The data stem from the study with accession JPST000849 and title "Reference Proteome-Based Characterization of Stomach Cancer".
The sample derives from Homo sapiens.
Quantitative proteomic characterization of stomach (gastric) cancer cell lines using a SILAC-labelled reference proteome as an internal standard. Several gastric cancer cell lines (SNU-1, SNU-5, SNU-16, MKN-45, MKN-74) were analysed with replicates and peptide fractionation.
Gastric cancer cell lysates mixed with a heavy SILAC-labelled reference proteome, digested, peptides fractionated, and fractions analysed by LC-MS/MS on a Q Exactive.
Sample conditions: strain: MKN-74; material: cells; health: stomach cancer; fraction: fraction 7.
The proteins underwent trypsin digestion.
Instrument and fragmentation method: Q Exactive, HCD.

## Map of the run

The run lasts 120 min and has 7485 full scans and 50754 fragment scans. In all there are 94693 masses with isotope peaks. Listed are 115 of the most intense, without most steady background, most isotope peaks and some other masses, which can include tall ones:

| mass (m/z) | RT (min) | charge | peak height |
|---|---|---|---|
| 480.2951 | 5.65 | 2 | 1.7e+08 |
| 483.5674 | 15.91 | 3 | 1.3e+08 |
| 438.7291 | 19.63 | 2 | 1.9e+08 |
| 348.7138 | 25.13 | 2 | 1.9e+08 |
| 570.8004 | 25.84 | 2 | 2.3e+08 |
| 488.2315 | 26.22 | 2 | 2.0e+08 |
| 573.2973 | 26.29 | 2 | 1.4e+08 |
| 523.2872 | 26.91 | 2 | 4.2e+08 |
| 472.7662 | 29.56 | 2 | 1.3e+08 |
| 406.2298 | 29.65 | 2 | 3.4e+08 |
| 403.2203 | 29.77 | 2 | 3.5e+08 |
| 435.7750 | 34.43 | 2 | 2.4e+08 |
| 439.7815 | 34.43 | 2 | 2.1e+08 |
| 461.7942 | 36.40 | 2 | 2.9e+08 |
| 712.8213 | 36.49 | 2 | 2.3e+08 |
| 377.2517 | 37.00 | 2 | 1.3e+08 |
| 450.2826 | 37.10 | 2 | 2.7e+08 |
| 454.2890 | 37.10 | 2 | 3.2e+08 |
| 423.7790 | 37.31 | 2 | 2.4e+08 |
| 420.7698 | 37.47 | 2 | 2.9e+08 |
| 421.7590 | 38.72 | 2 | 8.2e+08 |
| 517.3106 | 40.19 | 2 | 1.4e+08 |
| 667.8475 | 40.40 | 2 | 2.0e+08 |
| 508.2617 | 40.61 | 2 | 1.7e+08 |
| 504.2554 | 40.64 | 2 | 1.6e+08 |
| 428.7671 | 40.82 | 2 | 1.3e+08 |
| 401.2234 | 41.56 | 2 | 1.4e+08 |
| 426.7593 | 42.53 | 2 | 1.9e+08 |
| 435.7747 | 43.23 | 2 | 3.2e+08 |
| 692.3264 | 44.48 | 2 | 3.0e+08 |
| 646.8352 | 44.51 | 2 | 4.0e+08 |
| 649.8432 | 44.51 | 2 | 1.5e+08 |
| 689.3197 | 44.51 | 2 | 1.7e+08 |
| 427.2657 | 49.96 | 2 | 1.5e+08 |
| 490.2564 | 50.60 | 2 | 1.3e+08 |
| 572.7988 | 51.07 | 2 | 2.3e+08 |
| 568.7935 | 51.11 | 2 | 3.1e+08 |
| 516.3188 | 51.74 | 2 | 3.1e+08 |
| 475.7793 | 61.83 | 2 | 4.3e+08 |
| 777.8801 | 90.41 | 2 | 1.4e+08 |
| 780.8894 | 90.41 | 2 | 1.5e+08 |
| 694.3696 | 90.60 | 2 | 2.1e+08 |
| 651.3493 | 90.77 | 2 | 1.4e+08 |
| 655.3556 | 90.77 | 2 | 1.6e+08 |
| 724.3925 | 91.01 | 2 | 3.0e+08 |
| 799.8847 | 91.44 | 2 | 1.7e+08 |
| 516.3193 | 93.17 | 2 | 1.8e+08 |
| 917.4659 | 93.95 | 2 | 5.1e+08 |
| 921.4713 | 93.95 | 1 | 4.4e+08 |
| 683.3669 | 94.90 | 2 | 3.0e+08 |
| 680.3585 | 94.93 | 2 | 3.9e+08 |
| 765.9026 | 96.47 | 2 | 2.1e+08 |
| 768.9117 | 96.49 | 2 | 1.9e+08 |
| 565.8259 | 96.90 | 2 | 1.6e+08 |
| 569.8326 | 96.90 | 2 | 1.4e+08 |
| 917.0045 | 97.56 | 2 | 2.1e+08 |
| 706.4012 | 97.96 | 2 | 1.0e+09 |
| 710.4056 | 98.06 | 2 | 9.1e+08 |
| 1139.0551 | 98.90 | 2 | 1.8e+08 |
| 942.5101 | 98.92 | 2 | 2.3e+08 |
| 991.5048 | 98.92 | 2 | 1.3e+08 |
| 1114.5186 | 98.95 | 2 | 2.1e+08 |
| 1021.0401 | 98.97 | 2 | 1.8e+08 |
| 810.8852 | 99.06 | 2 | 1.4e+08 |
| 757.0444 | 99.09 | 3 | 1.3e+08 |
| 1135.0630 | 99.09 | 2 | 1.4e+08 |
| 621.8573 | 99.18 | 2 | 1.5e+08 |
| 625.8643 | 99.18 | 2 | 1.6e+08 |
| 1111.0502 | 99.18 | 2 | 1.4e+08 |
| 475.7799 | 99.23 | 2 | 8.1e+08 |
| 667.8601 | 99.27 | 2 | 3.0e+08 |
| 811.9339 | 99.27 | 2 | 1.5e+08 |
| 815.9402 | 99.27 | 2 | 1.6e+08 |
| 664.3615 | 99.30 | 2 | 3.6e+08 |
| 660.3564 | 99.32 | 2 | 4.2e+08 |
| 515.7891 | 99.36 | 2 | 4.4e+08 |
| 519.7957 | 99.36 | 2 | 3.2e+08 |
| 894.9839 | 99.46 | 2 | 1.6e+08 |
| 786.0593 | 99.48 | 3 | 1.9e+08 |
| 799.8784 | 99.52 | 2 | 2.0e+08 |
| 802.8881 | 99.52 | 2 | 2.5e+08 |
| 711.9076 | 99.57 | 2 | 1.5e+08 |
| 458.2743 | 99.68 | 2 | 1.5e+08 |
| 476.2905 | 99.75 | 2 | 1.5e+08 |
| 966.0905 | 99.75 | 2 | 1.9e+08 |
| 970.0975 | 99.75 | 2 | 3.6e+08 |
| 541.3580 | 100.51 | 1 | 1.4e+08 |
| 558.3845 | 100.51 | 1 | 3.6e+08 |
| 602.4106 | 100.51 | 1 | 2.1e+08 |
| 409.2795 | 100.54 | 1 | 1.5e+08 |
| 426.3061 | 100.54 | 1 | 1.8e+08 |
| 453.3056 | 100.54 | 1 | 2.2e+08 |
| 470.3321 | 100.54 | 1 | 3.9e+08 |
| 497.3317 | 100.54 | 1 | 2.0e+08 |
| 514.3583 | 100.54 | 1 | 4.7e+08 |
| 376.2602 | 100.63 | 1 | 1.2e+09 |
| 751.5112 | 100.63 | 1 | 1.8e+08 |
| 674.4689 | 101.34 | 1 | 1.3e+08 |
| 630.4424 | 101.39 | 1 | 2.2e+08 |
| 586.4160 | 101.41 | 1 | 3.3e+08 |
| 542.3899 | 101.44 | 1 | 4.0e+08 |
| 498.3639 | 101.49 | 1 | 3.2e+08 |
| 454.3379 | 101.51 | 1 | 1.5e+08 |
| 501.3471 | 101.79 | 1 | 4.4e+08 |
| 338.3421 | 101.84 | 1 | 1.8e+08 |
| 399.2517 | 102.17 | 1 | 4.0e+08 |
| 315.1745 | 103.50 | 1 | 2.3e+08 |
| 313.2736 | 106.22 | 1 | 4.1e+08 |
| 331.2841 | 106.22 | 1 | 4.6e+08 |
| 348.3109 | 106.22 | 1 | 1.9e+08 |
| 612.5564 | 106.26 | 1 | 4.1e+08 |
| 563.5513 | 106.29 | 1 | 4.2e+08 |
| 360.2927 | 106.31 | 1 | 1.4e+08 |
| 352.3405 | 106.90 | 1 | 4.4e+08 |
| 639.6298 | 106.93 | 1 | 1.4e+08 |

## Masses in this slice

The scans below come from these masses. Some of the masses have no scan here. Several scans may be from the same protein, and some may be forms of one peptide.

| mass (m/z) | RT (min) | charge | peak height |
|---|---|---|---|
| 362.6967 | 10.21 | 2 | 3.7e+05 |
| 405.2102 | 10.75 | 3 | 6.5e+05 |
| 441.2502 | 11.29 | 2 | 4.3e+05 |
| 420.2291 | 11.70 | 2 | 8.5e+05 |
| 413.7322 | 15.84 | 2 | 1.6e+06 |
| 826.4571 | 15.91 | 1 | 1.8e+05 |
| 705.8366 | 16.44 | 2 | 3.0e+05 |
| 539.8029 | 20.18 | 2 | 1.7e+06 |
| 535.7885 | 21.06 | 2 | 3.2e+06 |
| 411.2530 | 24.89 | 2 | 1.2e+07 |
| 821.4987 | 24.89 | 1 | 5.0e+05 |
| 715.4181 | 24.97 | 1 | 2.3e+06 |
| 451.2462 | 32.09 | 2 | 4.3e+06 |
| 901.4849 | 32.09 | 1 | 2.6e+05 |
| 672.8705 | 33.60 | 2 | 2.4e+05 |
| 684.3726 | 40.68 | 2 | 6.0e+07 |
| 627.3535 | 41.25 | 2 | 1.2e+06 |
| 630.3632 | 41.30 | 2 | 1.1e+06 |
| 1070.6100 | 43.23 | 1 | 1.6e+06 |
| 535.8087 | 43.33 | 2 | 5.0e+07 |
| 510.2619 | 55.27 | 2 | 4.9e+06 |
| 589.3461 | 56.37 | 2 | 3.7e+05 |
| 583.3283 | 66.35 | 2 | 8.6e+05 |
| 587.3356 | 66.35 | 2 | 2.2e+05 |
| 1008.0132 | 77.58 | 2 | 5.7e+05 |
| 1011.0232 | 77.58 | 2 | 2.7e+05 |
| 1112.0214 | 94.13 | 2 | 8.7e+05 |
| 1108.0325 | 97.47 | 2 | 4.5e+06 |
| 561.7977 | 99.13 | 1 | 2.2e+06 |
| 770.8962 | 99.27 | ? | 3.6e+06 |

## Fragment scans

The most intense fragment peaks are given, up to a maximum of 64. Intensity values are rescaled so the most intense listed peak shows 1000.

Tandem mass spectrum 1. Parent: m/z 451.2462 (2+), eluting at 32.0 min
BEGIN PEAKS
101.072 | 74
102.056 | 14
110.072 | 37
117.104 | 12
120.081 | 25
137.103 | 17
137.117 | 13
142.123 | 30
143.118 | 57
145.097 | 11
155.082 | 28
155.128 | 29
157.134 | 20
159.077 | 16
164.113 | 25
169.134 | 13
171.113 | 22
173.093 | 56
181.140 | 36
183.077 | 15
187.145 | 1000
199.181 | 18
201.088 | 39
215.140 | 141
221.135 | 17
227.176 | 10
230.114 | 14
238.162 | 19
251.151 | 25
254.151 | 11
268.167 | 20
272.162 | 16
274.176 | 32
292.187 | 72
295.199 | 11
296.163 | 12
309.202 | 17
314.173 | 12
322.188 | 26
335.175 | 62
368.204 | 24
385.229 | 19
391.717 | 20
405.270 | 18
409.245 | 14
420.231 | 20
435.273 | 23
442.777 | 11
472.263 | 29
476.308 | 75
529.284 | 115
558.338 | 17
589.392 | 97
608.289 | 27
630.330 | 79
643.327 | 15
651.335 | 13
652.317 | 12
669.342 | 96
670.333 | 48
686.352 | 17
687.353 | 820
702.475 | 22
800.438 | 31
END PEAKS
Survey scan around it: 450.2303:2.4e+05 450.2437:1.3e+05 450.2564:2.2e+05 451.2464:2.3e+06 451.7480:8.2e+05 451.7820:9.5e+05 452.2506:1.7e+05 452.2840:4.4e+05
Call: TLGTGSFGR[Label:13C(6)] (prob. 0.99)
From: cAMP-dependent protein kinase catalytic subunit alpha (PRKACA, P17612) (or a close relative)
Peaks accounted for:
y1 +R[Label:13C(6)]: 181.140
y2 +G: 238.162
y3 +F: 385.229
y4 +S: 472.263
y5 +G: 529.284
y6 +T: 630.330
y7 +G: 687.353
y8 +L: 800.438
b2 +TL: 215.140
b3 +G: 272.162
y1-NH3: 164.113
y2-NH3: 221.135
y3-NH3: 368.204
y7-H2O: 669.342
y7-NH3: 670.333
y7-H2O(2+): 335.175
y8-H2O(2+): 391.717
b3-H2O: 254.151
a2: 187.145
LG-CO internal: 143.118
GT internal: 159.077
LG internal: 171.113
F immonium: 120.081

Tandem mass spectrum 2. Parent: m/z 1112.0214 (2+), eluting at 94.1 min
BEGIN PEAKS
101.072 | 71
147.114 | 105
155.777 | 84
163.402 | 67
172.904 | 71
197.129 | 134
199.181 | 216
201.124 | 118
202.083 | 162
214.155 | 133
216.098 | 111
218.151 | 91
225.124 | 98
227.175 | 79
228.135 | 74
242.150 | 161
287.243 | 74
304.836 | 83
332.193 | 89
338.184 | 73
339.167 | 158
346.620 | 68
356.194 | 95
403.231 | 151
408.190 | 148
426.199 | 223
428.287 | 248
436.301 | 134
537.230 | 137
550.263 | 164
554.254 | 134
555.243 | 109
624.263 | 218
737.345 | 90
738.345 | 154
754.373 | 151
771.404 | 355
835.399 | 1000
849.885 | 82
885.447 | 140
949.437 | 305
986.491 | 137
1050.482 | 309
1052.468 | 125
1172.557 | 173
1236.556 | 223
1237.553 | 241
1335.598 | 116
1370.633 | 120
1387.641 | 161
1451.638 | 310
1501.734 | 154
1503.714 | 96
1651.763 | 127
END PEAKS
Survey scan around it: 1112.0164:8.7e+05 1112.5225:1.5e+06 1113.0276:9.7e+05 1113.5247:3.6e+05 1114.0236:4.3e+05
Call: QLNSESLSQWTNPSTM[Oxidation]ANAK (prob. 0.99)
From: Serpin B5 (SERPINB5, P36952)
Peaks accounted for:
y1 +K: 147.114
y2 +A: 218.151
y3 +N: 332.193
y4 +A: 403.231
y5 +M[Oxidation]: 550.263
y7 +ST: 738.345
y8 +P: 835.399
y9 +N: 949.437
y10 +T: 1050.482
y11 +W: 1236.556
y13 +SQ: 1451.638
y15 +SL: 1651.763
b2 +QL: 242.150
b3 +N: 356.194
y2-NH3: 201.124
y8-CH4SO: 771.404
y9-CH4SO: 885.447
y10-CH4SO: 986.491
b2-NH3: 225.124
b3-H2O: 338.184
b3-NH3: 339.167
b4-NH3: 426.199
b5-H2O: 554.254
b5-NH3: 555.243
b7-H2O: 754.373
b12-H2O: 1370.633
a1: 101.072
a2: 214.155
NS internal: 202.083
SQ internal: 216.098
LN internal: 228.135
y11 M+1: 1237.553

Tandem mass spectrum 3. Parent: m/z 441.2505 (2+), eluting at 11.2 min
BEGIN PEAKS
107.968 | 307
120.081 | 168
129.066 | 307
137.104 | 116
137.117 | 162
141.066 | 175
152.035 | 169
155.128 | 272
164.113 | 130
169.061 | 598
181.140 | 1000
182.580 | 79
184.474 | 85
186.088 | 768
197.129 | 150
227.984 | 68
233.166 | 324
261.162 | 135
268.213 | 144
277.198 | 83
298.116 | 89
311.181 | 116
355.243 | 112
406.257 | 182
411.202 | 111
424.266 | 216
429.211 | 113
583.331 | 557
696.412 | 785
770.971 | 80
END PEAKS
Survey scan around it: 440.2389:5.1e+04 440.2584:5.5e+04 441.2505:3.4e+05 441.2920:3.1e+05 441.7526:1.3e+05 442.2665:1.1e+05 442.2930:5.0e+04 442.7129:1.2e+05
Call: GQINNSIK[Label:13C(6)15N(2)] (prob. 0.99)
From: Serpin B5 (SERPINB5, P36952)
Peaks accounted for:
y1 +K[Label:13C(6)15N(2)]: 155.128
y2 +I: 268.213
y3 +S: 355.243
y5 +NN: 583.331
y6 +I: 696.412
b2 +GQ: 186.088
y1-H2O: 137.117
b2-NH3: 169.061
INNS internal: 429.211

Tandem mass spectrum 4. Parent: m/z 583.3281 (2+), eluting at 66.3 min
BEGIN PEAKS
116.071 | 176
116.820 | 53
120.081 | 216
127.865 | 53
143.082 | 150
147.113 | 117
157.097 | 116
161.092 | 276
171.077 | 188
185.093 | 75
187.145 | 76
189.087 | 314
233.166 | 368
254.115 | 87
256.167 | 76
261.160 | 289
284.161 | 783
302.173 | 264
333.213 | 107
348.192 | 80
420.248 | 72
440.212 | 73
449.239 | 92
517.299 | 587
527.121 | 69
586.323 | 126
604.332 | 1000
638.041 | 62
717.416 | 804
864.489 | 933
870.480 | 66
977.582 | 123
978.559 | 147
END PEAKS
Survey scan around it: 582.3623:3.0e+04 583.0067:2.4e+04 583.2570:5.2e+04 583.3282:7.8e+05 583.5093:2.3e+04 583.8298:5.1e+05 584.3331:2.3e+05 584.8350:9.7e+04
Call: STIFISPSSVK (prob. 0.99)
From: Protein ITPRID2 (ITPRID2, P28290)
Peaks accounted for:
y1 +K: 147.113
y3 +SV: 333.213
y4 +S: 420.248
y5 +P: 517.299
y6 +S: 604.332
y7 +I: 717.416
y8 +F: 864.489
y9 +I: 977.582
b2 +ST: 189.087
b3 +I: 302.173
b4 +F: 449.239
y6-H2O: 586.323
b2-H2O: 171.077
b3-H2O: 284.161
a2: 161.092
SP-CO internal: 157.097
SP internal: 185.093
IF-CO internal: 233.166
IF internal: 261.160
FIS internal: 348.192
F immonium: 120.081

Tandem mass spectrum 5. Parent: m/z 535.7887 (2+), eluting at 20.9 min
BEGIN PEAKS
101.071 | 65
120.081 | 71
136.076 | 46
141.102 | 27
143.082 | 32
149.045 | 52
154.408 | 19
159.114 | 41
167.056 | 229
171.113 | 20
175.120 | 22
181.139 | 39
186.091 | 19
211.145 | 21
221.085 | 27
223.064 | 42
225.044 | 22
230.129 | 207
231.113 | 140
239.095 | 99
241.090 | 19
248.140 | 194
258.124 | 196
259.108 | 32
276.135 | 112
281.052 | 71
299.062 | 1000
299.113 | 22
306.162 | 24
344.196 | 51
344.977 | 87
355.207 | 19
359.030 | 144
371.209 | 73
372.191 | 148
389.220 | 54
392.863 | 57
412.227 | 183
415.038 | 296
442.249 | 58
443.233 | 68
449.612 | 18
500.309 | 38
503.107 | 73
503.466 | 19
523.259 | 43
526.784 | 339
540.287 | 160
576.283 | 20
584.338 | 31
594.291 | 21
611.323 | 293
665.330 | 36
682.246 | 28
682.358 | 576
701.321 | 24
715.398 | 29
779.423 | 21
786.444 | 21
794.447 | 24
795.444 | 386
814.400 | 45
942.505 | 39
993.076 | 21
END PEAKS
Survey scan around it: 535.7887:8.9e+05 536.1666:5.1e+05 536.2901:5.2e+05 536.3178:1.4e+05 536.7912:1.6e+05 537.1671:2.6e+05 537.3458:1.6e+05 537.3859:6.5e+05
Call: QFIAAQGSSR[Label:13C(6)] (prob. 0.99)
From: Bifunctional glutamate/proline--tRNA ligase (EPRS1, P07814)
Peaks accounted for:
y1 +R[Label:13C(6)]: 181.139
y3 +SS: 355.207
y4 +G: 412.227
y5 +Q: 540.287
y6 +A: 611.323
y6(2+): 306.162
y7 +A: 682.358
y8 +I: 795.444
y9 +F: 942.505
b2 +QF: 276.135
b3 +I: 389.220
y5-NH3: 523.259
y6-NH3: 594.291
y7-NH3: 665.330
b2-H2O: 258.124
b2-NH3: 259.108
b3-H2O: 371.209
b3-NH3: 372.191
b4-H2O: 442.249
b4-NH3: 443.233
a1: 101.071
a2: 248.140
parent-H2O(2+): 526.784
AA internal: 143.082
F immonium: 120.081

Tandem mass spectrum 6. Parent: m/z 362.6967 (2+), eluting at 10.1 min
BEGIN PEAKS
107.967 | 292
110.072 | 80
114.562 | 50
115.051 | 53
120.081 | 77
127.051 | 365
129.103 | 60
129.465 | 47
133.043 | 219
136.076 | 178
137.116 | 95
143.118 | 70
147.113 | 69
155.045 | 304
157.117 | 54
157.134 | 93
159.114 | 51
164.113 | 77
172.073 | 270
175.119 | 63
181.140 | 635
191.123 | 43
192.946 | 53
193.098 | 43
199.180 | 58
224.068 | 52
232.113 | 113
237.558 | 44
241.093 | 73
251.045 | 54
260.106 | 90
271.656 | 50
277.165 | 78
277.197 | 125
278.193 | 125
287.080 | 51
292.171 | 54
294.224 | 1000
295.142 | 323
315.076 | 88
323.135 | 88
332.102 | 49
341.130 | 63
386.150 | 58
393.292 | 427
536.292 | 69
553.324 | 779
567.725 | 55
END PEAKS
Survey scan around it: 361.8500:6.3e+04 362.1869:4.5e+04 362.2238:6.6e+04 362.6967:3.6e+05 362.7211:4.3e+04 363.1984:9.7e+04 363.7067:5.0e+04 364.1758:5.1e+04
Call: unknown

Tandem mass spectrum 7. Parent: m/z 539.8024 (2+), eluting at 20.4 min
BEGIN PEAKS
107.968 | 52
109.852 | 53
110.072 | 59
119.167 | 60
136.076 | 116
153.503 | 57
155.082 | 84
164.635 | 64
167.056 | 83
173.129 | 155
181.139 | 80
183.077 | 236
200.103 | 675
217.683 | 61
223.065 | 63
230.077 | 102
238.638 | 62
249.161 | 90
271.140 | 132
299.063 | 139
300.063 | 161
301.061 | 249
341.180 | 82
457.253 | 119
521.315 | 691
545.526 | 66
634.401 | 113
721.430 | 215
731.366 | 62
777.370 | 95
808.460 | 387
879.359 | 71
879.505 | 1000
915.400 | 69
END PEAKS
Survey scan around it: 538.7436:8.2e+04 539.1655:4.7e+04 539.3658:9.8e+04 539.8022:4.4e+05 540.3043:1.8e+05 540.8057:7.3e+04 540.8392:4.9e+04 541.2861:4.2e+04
Call: AQASSIPVGSR[Label:13C(6)] (prob. 0.99)
From: Tubulin-folding cofactor B (TBCB, Q99426)
Peaks accounted for:
y1 +R[Label:13C(6)]: 181.139
y5: 521.315
y6 +I: 634.401
y7 +S: 721.430
y8 +S: 808.460
y9 +A: 879.505
b2 +AQ: 200.103
b3 +A: 271.140
b2-NH3: 183.077
PVGS internal: 341.180

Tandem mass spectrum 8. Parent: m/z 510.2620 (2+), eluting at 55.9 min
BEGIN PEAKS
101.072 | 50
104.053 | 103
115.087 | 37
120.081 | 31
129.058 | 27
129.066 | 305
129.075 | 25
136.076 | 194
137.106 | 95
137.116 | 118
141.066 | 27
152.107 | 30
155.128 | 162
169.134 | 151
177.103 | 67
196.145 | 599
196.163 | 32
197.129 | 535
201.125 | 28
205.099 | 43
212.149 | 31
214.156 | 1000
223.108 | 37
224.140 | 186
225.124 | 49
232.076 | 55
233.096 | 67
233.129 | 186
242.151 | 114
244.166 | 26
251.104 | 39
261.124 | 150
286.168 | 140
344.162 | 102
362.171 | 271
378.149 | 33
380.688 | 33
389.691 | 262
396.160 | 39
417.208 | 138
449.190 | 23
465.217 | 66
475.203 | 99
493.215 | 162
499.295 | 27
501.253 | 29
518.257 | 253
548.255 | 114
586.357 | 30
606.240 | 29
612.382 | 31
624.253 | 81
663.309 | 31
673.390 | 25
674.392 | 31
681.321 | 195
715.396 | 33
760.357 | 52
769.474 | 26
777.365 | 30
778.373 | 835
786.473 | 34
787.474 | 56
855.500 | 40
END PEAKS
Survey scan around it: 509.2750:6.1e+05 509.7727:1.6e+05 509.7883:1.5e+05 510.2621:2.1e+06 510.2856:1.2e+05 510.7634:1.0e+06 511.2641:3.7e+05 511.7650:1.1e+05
Call: QIPYTMMK[Label:13C(6)15N(2)] (prob. 0.99)
From: Solute carrier family 25 member 3 (SLC25A3, Q00325)
Peaks accounted for:
y1 +K[Label:13C(6)15N(2)]: 155.128
y2 +M: 286.168
y3 +M: 417.208
y4 +T: 518.257
y5 +Y: 681.321
y6 +P: 778.373
y6(2+): 389.691
b2 +QI: 242.151
y1-H2O: 137.116
y5-H2O: 663.309
y6-H2O: 760.357
y6-H2O(2+): 380.688
b2-H2O: 224.140
b2-NH3: 225.124
a1: 101.072
a2: 214.156
parent-H2O(2+): 501.253
TM-CO internal: 205.099
TM internal: 233.096
PY-CO internal: 233.129
PY internal: 261.124
PYT-H2O internal: 344.162
PYT internal: 362.171
YTM-H2O internal: 378.149
YTM internal: 396.160
PYTM internal: 493.215
PYTMM internal: 624.253
M immonium: 104.053
Y immonium: 136.076

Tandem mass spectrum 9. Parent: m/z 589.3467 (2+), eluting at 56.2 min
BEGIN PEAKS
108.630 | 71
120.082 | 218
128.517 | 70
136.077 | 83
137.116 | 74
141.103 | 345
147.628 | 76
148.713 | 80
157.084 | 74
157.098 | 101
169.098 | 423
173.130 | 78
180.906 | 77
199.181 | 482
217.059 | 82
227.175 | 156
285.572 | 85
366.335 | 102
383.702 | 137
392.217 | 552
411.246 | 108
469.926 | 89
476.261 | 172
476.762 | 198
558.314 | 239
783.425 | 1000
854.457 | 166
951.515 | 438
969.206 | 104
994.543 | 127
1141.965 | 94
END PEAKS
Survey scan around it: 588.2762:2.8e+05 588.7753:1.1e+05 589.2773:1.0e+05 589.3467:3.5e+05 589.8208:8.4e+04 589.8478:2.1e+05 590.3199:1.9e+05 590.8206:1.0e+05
Call: ILPAPQFGAQK[Label:13C(6)15N(2)] (prob. 0.99)
From: BCAS3 microtubule associated cell migration factor (BCAS3, Q9H6U6)
Peaks accounted for:
y4: 411.246
y5 +F: 558.314
y7 +PQ: 783.425
y7(2+): 392.217
y8 +A: 854.457
y9 +P: 951.515
y9(2+): 476.261
b2 +IL: 227.175
y1-H2O: 137.116
y7-NH3(2+): 383.702
a2: 199.181
PA-CO internal: 141.103
PA internal: 169.098
F immonium: 120.082
y9(2+) M+1: 476.762

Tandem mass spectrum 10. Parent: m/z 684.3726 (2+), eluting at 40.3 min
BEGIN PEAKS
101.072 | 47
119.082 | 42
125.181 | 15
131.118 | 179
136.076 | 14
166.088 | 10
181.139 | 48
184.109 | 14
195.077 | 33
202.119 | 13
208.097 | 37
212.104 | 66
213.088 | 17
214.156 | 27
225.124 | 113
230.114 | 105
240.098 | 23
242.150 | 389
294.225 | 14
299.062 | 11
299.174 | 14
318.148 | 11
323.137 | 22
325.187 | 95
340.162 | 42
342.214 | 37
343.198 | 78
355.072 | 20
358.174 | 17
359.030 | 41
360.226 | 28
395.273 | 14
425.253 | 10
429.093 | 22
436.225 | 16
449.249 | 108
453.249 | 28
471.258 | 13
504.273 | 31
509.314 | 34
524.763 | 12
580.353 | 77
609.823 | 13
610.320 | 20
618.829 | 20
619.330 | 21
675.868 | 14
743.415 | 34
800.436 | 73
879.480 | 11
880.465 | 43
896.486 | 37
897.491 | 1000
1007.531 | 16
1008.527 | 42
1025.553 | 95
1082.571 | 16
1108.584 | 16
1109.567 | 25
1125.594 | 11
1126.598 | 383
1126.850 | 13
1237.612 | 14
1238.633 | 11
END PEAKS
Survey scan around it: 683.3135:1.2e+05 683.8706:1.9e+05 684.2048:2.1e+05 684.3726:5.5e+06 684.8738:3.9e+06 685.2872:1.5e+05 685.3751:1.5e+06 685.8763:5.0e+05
Call: IQTQPGYANTLR[Label:13C(6)] (prob. 0.99)
From: Solute carrier family 25 member 3 (SLC25A3, Q00325)
Peaks accounted for:
y1 +R[Label:13C(6)]: 181.139
y2 +L: 294.225
y3 +T: 395.273
y4 +N: 509.314
y5 +A: 580.353
y6 +Y: 743.415
y7 +G: 800.436
y8 +P: 897.491
y8(2+): 449.249
y9 +Q: 1025.553
y10 +T: 1126.598
b2 +IQ: 242.150
b3 +T: 343.198
b4 +Q: 471.258
y8-H2O: 879.480
y8-NH3: 880.465
y9-H2O: 1007.531
y9-NH3: 1008.527
y9-H2O(2+): 504.273
y10-H2O: 1108.584
y10-NH3: 1109.567
y11-H2O(2+): 618.829
b2-NH3: 225.124
b3-H2O: 325.187
b4-H2O: 453.249
a2: 214.156
parent-NH3(2+): 675.868
QT-CO internal: 202.119
QT-H2O internal: 212.104
QT internal: 230.114
PGY internal: 318.148
QTQ-H2O internal: 340.162
QTQ internal: 358.174
Q immonium: 101.072
Y immonium: 136.076
y11-H2O(2+) M+1: 619.330

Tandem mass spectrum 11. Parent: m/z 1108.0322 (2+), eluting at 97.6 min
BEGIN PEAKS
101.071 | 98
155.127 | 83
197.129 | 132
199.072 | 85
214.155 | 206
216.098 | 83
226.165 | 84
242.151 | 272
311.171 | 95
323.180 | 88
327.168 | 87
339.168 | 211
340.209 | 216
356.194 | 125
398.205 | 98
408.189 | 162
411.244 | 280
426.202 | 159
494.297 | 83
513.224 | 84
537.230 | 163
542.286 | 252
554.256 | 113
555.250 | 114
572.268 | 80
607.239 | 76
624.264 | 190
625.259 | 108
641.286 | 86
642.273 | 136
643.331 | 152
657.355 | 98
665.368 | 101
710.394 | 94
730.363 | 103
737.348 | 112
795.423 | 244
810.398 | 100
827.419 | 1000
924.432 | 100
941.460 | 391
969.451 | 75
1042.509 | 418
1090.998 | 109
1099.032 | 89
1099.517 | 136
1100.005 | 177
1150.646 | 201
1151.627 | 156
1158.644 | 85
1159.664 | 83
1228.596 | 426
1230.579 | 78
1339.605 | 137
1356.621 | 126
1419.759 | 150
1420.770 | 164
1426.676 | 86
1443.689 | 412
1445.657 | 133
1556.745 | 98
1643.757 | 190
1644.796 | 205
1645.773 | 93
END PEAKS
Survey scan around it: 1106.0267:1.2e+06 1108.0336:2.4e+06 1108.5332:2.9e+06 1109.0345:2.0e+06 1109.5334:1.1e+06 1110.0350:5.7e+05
Against scan 2, the neutral mass is about 7.98 Da lighter. Shared peaks include that scan's b2 and b3. Moved by the same mass: scan 2's y5 to 542.286, y7 to 730.363, y8 to 827.419, y9 to 941.460, y10 to 1042.509.
Call: QLNSESLSQWTNPSTMANAK[Label:13C(6)15N(2)] (prob. 0.99)
From: Serpin B5 (SERPINB5, P36952)
Peaks accounted for:
y1 +K[Label:13C(6)15N(2)]: 155.127
y2 +A: 226.165
y3 +N: 340.209
y4 +A: 411.244
y5 +M: 542.286
y6 +T: 643.331
y7 +S: 730.363
y8 +P: 827.419
y9 +N: 941.460
y10 +T: 1042.509
y11 +W: 1228.596
y13 +SQ: 1443.689
y14 +L: 1556.745
b2 +QL: 242.151
b3 +N: 356.194
b5 +SE: 572.268
y3-NH3: 323.180
y8-NH3: 810.398
y9-NH3: 924.432
y12-NH3: 1339.605
b3-NH3: 339.168
b4-NH3: 426.202
b5-H2O: 554.256
b5-NH3: 555.250
b6-H2O: 641.286
b6-NH3: 642.273
b9-H2O: 969.451
a1: 101.071
a2: 214.155
parent-H2O(2+): 1099.032
parent-NH3(2+): 1099.517
SQ internal: 216.098

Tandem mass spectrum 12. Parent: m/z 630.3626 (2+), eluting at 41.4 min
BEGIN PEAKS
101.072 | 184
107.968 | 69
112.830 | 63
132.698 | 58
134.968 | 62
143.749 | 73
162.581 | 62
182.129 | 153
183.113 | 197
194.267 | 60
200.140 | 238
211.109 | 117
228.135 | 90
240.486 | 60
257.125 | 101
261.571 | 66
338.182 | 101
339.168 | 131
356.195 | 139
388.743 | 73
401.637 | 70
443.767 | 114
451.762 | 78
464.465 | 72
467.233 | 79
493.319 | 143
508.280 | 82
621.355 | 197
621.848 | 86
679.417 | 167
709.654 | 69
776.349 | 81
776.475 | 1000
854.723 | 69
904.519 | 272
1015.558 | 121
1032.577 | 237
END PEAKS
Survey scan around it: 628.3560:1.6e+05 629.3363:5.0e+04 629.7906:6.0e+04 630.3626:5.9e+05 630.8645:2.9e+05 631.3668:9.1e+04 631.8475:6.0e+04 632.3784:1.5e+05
Call: QVQQPSVAQLR[Label:13C(6)] (prob. 0.99)
From: Pre-mRNA-splicing regulator WTAP (WTAP, Q15007)
Peaks accounted for:
y4: 493.319
y6 +SV: 679.417
y7 +P: 776.475
y7(2+): 388.743
y8 +Q: 904.519
y9 +Q: 1032.577
b2 +QV: 228.135
b3 +Q: 356.195
y8-H2O(2+): 443.767
y9-NH3: 1015.558
y9-NH3(2+): 508.280
b2-NH3: 211.109
b3-H2O: 338.182
b3-NH3: 339.168
b4-NH3: 467.233
a1: 101.072
a2: 200.140
parent-H2O(2+): 621.355
parent-NH3(2+): 621.848
QQ internal: 257.125

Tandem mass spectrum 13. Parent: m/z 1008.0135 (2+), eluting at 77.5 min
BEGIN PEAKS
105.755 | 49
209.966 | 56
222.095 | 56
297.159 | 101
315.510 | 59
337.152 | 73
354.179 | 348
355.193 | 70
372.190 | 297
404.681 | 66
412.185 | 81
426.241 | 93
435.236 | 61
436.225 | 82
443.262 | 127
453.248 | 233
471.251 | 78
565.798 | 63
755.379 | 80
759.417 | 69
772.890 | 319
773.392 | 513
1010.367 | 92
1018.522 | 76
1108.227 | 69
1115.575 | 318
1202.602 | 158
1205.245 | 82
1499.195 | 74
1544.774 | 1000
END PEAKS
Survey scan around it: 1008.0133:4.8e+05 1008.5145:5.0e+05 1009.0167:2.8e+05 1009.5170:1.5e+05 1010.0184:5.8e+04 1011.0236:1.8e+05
Call: GSVGAVPSGTSPGGVATTAAAGSR (prob. 0.60)
From: NF-X1-type zinc finger protein NFXL1 (NFXL1, Q6ZNB6), if the peptide is right
Peaks accounted for:
y12: 1018.522
y13 +P: 1115.575
y14 +S: 1202.602
y18: 1544.774
y18(2+): 772.890
b5: 372.190
b6 +V: 471.251
b5-H2O: 354.179
b6-H2O: 453.248
a6: 443.262
y18(2+) M+1: 773.392

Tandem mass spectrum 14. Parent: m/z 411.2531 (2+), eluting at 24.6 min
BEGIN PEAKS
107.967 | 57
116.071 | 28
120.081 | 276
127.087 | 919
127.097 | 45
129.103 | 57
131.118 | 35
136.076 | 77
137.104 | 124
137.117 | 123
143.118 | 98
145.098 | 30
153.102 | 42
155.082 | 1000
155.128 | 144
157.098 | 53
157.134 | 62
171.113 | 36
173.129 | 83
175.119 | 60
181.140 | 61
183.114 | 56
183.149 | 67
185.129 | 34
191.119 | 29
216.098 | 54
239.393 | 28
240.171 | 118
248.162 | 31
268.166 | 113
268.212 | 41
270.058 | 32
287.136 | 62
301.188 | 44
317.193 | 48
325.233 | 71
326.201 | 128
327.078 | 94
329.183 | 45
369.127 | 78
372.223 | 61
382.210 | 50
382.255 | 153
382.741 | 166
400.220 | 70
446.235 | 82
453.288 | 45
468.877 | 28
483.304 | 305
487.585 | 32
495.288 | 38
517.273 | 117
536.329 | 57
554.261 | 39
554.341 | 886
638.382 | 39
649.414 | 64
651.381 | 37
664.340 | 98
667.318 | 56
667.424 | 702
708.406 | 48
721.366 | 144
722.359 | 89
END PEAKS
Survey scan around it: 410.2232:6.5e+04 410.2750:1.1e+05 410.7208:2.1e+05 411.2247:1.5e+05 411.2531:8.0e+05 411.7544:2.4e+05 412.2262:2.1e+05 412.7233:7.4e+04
Call: GPLATGGIK[Label:13C(6)15N(2)] (prob. 0.99)
From: Translation machinery-associated protein 7B (TMA7B, A0A024R1R8) (or a close relative)
Peaks accounted for:
y1 +K[Label:13C(6)15N(2)]: 155.128
y2 +I: 268.212
y3 +G: 325.233
y4 +G: 382.255
y5 +T: 483.304
y6 +A: 554.341
y7 +L: 667.424
y8(2+) +P: 382.741
b2 +GP: 155.082
b3 +L: 268.166
y1-H2O: 137.117
y6-H2O: 536.329
y7-H2O: 649.414
a2: 127.087
a3: 240.171
GI-CO internal: 143.118
LA-CO internal: 157.134
GI internal: 171.113
LA internal: 185.129
TGG internal: 216.098
ATGG internal: 287.136
TGGI internal: 329.183

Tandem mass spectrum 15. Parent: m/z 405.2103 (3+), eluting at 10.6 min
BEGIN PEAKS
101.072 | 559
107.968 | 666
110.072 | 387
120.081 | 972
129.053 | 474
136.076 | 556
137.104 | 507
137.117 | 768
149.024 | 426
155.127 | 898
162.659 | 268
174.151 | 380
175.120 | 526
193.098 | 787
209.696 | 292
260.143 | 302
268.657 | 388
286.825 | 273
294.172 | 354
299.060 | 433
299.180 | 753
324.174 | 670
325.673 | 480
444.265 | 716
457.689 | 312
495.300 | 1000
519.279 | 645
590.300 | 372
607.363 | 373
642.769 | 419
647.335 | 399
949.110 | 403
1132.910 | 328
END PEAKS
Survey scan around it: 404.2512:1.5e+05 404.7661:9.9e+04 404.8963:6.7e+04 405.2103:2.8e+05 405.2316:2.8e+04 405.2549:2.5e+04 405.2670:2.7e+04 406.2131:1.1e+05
Call: unidentified

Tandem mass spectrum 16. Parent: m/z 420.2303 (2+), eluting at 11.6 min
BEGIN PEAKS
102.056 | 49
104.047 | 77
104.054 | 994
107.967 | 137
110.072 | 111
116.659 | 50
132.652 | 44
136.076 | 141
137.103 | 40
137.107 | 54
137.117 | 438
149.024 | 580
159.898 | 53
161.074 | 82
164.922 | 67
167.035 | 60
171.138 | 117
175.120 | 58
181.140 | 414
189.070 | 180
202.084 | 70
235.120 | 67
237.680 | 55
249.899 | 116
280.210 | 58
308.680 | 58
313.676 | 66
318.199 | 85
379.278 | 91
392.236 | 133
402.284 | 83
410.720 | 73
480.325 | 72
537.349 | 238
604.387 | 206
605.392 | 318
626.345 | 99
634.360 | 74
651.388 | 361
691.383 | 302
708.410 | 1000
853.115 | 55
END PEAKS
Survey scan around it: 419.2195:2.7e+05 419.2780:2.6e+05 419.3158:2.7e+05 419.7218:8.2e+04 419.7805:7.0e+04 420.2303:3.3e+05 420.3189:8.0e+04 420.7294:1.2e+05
Call: MGNGTVVR[Label:13C(6)] (prob. 0.99)
From: Galectin-4 (LGALS4, P56470)
Peaks accounted for:
y1 +R[Label:13C(6)]: 181.140
y2 +V: 280.210
y3 +V: 379.278
y4 +T: 480.325
y5 +G: 537.349
y6 +N: 651.388
y7 +G: 708.410
b2 +MG: 189.070
y6-NH3: 634.360
y7-NH3: 691.383
a2: 161.074
M immonium: 104.054

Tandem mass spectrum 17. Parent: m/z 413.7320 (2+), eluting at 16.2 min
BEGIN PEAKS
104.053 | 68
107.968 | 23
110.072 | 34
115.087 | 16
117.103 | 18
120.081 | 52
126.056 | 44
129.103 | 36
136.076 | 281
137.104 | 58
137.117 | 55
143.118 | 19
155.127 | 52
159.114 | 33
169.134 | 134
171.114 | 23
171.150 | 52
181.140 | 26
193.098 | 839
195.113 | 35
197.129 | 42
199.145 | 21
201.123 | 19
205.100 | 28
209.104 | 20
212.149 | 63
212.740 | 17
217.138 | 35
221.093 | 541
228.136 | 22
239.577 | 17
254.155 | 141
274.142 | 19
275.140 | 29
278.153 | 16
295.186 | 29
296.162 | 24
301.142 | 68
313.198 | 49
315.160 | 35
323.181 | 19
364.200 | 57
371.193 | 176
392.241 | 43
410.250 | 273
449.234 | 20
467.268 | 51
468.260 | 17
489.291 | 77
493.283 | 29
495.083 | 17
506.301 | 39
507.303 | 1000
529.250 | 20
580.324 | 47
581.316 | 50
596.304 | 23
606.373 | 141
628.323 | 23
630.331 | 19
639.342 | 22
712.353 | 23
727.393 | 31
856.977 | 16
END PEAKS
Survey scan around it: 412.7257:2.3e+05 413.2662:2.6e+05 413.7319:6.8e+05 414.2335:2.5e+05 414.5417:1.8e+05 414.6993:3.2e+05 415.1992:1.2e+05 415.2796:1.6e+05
Call: GYVPPTGK[Label:13C(6)15N(2)] (prob. 0.99)
From: Galectin-4 (LGALS4, P56470)
Peaks accounted for:
y1 +K[Label:13C(6)15N(2)]: 155.127
y2 +G: 212.149
y3 +T: 313.198
y4 +P: 410.250
y5 +P: 507.303
y5(2+): 254.155
y6 +V: 606.373
b2 +GY: 221.093
y1-H2O: 137.117
y3-H2O: 295.186
y4-H2O: 392.241
y5-H2O: 489.291
a2: 193.098
VP-CO internal: 169.134
PP internal: 195.113
VP internal: 197.129
PPT-H2O internal: 278.153
PPT internal: 296.162
Y immonium: 136.076

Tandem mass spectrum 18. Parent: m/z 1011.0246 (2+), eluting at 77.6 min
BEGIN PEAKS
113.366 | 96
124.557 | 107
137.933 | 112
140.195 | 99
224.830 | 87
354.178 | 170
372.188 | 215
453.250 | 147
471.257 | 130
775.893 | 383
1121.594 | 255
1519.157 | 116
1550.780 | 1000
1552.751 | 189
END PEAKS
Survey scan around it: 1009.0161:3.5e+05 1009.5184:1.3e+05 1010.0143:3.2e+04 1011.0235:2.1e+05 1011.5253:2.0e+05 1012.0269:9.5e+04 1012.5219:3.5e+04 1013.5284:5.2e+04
Call: GSVGAVPSGTSPGGVATTAAAGSR[Label:13C(6)] (prob. 0.60)
From: NF-X1-type zinc finger protein NFXL1 (NFXL1, Q6ZNB6), if the peptide is right
Peaks accounted for:
y13: 1121.594
y18: 1550.780
y18(2+): 775.893
b5: 372.188
b6 +V: 471.257
b5-H2O: 354.178

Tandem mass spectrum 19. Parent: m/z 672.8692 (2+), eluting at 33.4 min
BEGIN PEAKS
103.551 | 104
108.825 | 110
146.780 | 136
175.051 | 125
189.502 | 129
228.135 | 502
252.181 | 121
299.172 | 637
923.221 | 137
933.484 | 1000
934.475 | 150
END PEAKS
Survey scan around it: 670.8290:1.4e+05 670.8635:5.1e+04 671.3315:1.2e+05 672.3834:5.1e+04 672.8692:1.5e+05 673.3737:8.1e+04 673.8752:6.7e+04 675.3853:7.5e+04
Call: VQALPTPATNGNR[Label:13C(6)] (prob. 0.65)
From: Kinesin-like protein KIF21A (KIF21A, Q7Z4S6), if the peptide is right
Peaks accounted for:
y9: 933.484
b2 +VQ: 228.135
b3 +A: 299.172

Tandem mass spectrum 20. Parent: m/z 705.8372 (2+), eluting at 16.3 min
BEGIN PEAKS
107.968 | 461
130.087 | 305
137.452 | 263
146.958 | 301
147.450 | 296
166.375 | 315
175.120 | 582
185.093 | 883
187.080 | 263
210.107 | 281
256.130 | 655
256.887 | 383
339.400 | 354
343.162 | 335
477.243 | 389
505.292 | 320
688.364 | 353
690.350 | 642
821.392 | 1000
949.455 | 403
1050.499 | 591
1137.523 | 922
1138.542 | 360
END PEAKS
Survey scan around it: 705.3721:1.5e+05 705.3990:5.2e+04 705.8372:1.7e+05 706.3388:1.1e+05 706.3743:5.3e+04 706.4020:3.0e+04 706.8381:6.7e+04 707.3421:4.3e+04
Call: TTASTQMNVQSSR (prob. 0.99)
From: Kinesin-like protein KIF21A (KIF21A, Q7Z4S6) (or a close relative)
Peaks accounted for:
y1 +R: 175.120
y4 +QSS: 477.243
y6 +NV: 690.350
y7 +M: 821.392
y8 +Q: 949.455
y9 +T: 1050.499
y10 +S: 1137.523
b2-H2O: 185.093
b3-H2O: 256.130
b4-H2O: 343.162

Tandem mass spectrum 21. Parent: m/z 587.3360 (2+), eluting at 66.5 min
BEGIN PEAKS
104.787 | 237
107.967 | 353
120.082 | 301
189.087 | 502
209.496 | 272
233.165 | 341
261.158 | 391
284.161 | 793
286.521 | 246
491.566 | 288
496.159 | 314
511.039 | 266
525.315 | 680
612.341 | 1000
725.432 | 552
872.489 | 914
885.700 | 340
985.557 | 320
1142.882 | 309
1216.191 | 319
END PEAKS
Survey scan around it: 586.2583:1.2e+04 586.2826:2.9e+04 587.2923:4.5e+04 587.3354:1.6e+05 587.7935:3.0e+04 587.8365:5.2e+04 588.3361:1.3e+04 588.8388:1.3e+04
Relative to scan 4, this peptide measures about 8.02 Da heavier. The peaks in common include that scan's b2. Moved by the same mass: scan 4's y5 to 525.315, y6 to 612.341, y7 to 725.432, y8 to 872.489.
Call: STIFISPSSVK[Label:13C(6)15N(2)] (prob. 0.99)
From: Protein ITPRID2 (ITPRID2, P28290)
Peaks accounted for:
y5: 525.315
y6 +S: 612.341
y7 +I: 725.432
y8 +F: 872.489
b2 +ST: 189.087
b3-H2O: 284.161
IF-CO internal: 233.165
IF internal: 261.158
F immonium: 120.082

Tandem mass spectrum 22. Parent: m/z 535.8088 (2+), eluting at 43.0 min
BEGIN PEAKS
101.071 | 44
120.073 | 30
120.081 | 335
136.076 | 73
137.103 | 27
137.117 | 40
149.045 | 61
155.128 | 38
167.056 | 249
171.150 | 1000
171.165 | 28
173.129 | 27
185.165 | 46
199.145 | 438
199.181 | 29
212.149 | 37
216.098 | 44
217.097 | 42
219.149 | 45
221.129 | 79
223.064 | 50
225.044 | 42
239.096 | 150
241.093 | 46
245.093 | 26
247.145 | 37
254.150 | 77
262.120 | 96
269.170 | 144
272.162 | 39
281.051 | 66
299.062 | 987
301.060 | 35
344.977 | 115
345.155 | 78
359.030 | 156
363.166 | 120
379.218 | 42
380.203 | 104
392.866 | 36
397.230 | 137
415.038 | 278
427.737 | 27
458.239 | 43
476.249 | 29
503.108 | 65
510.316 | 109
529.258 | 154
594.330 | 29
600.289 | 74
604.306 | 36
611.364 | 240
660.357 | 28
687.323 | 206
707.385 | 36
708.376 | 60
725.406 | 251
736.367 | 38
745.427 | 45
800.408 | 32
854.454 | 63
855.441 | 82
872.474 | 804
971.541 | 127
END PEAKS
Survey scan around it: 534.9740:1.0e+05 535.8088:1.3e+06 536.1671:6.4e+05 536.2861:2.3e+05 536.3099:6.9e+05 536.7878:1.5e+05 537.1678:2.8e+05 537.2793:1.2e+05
Call: VVFNTLQGGK[Label:13C(6)15N(2)] (prob. 0.99)
From: Galectin-4 (LGALS4, P56470)
Peaks accounted for:
y1 +K[Label:13C(6)15N(2)]: 155.128
y2 +G: 212.149
y3 +G: 269.170
y4 +Q: 397.230
y5 +L: 510.316
y6 +T: 611.364
y7 +N: 725.406
y8 +F: 872.474
y9 +V: 971.541
b2 +VV: 199.145
y1-H2O: 137.117
y4-H2O: 379.218
y4-NH3: 380.203
y5-NH3(2+): 247.145
y6-NH3: 594.330
y7-NH3: 708.376
y8-NH3: 855.441
y8-H2O(2+): 427.737
a2: 171.150
NT internal: 216.098
FN internal: 262.120
FNT-H2O internal: 345.155
FNT internal: 363.166
FNTL internal: 476.249
Q immonium: 101.071
F immonium: 120.081

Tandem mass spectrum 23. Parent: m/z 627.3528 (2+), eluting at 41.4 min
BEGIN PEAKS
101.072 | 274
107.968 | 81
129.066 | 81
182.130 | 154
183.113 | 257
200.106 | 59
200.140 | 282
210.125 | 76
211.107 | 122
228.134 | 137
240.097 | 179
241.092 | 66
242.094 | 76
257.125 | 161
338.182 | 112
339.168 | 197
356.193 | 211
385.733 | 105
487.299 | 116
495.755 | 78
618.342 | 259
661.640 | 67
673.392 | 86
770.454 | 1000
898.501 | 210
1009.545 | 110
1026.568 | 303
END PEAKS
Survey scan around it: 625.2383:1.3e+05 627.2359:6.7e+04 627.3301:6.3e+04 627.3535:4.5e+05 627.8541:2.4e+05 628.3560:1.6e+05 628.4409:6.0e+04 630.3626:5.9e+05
Compared with scan 12, the neutral mass is about 6.02 Da lighter. Shared peaks include that scan's b2 and b3. Shifted by that mass, divided by the ion's charge: that scan's y4 to 487.299, y6 to 673.392, y7 to 770.454, y7(2+) to 385.733, y8 to 898.501.
Call: QVQQPSVAQLR (prob. 0.99)
From: Pre-mRNA-splicing regulator WTAP (WTAP, Q15007)
Peaks accounted for:
y4: 487.299
y6 +SV: 673.392
y7 +P: 770.454
y7(2+): 385.733
y8 +Q: 898.501
y9 +Q: 1026.568
b2 +QV: 228.134
b3 +Q: 356.193
y9-NH3: 1009.545
b2-H2O: 210.125
b2-NH3: 211.107
b3-H2O: 338.182
b3-NH3: 339.168
a1: 101.072
a2: 200.140
parent-H2O(2+): 618.342
QQ internal: 257.125

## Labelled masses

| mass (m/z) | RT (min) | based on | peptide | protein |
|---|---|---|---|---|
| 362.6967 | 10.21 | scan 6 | no label | - |
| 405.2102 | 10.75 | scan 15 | no label | - |
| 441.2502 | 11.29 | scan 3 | GQINNSIK[Label:13C(6)15N(2)] | SERPINB5 |
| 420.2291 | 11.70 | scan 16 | MGNGTVVR[Label:13C(6)] | LGALS4 |
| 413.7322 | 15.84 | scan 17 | GYVPPTGK[Label:13C(6)15N(2)] | LGALS4 |
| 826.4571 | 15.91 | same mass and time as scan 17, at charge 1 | GYVPPTGK[Label:13C(6)15N(2)] | LGALS4 |
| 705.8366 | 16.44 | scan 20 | TTASTQMNVQSSR | KIF21A (or a close relative) |
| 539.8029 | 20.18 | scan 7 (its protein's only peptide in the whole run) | AQASSIPVGSR[Label:13C(6)] | TBCB (rests on one peptide) |
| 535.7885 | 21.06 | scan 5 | QFIAAQGSSR[Label:13C(6)] | EPRS1 |
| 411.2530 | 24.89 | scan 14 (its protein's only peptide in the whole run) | GPLATGGIK[Label:13C(6)15N(2)] | TMA7B (or a close relative) (rests on one peptide) |
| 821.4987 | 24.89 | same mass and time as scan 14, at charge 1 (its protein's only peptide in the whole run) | GPLATGGIK[Label:13C(6)15N(2)] | TMA7B (or a close relative) (rests on one peptide) |
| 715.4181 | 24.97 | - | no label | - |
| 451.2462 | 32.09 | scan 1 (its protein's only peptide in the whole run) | TLGTGSFGR[Label:13C(6)] | PRKACA (or a close relative) (rests on one peptide) |
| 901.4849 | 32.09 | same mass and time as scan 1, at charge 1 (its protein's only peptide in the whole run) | TLGTGSFGR[Label:13C(6)] | PRKACA (or a close relative) (rests on one peptide) |
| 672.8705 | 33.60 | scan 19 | VQALPTPATNGNR[Label:13C(6)] (uncertain) | KIF21A, if the peptide is right |
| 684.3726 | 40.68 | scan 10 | IQTQPGYANTLR[Label:13C(6)] | SLC25A3 |
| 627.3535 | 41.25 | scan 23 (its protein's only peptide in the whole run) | QVQQPSVAQLR | WTAP (rests on one peptide) |
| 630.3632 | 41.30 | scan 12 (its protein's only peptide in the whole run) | QVQQPSVAQLR[Label:13C(6)] | WTAP (rests on one peptide) |
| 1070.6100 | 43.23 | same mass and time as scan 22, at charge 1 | VVFNTLQGGK[Label:13C(6)15N(2)] | LGALS4 |
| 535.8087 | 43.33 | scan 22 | VVFNTLQGGK[Label:13C(6)15N(2)] | LGALS4 |
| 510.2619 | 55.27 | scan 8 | QIPYTMMK[Label:13C(6)15N(2)] | SLC25A3 |
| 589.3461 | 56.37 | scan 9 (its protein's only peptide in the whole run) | ILPAPQFGAQK[Label:13C(6)15N(2)] | BCAS3 (rests on one peptide) |
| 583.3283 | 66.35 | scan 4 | STIFISPSSVK | ITPRID2 |
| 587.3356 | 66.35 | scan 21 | STIFISPSSVK[Label:13C(6)15N(2)] | ITPRID2 |
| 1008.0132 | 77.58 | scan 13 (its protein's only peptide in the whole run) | GSVGAVPSGTSPGGVATTAAAGSR (uncertain) | NFXL1, if the peptide is right (rests on one peptide) |
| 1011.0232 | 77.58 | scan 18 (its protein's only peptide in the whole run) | GSVGAVPSGTSPGGVATTAAAGSR[Label:13C(6)] (uncertain) | NFXL1, if the peptide is right (rests on one peptide) |
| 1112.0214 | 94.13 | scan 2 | QLNSESLSQWTNPSTM[Oxidation]ANAK | SERPINB5 |
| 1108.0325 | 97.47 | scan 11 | QLNSESLSQWTNPSTMANAK[Label:13C(6)15N(2)] | SERPINB5 |
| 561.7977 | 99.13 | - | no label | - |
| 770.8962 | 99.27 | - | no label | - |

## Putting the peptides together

- Scans 2, 3 and 11: 2 peptides of Serpin B5 (SERPINB5, P36952). These scans cover residues 130-137 and 249-268 of its 375 residues.
- Scans 8 and 10: 2 peptides of Solute carrier family 25 member 3 (SLC25A3, Q00325). These scans cover residues 190-201 and 227-234 of its 362 residues.
- Scans 16, 17 and 22: 3 peptides of Galectin-4 (LGALS4, P56470). These scans cover residues 74-83, 212-219 and 241-248 of its 323 residues.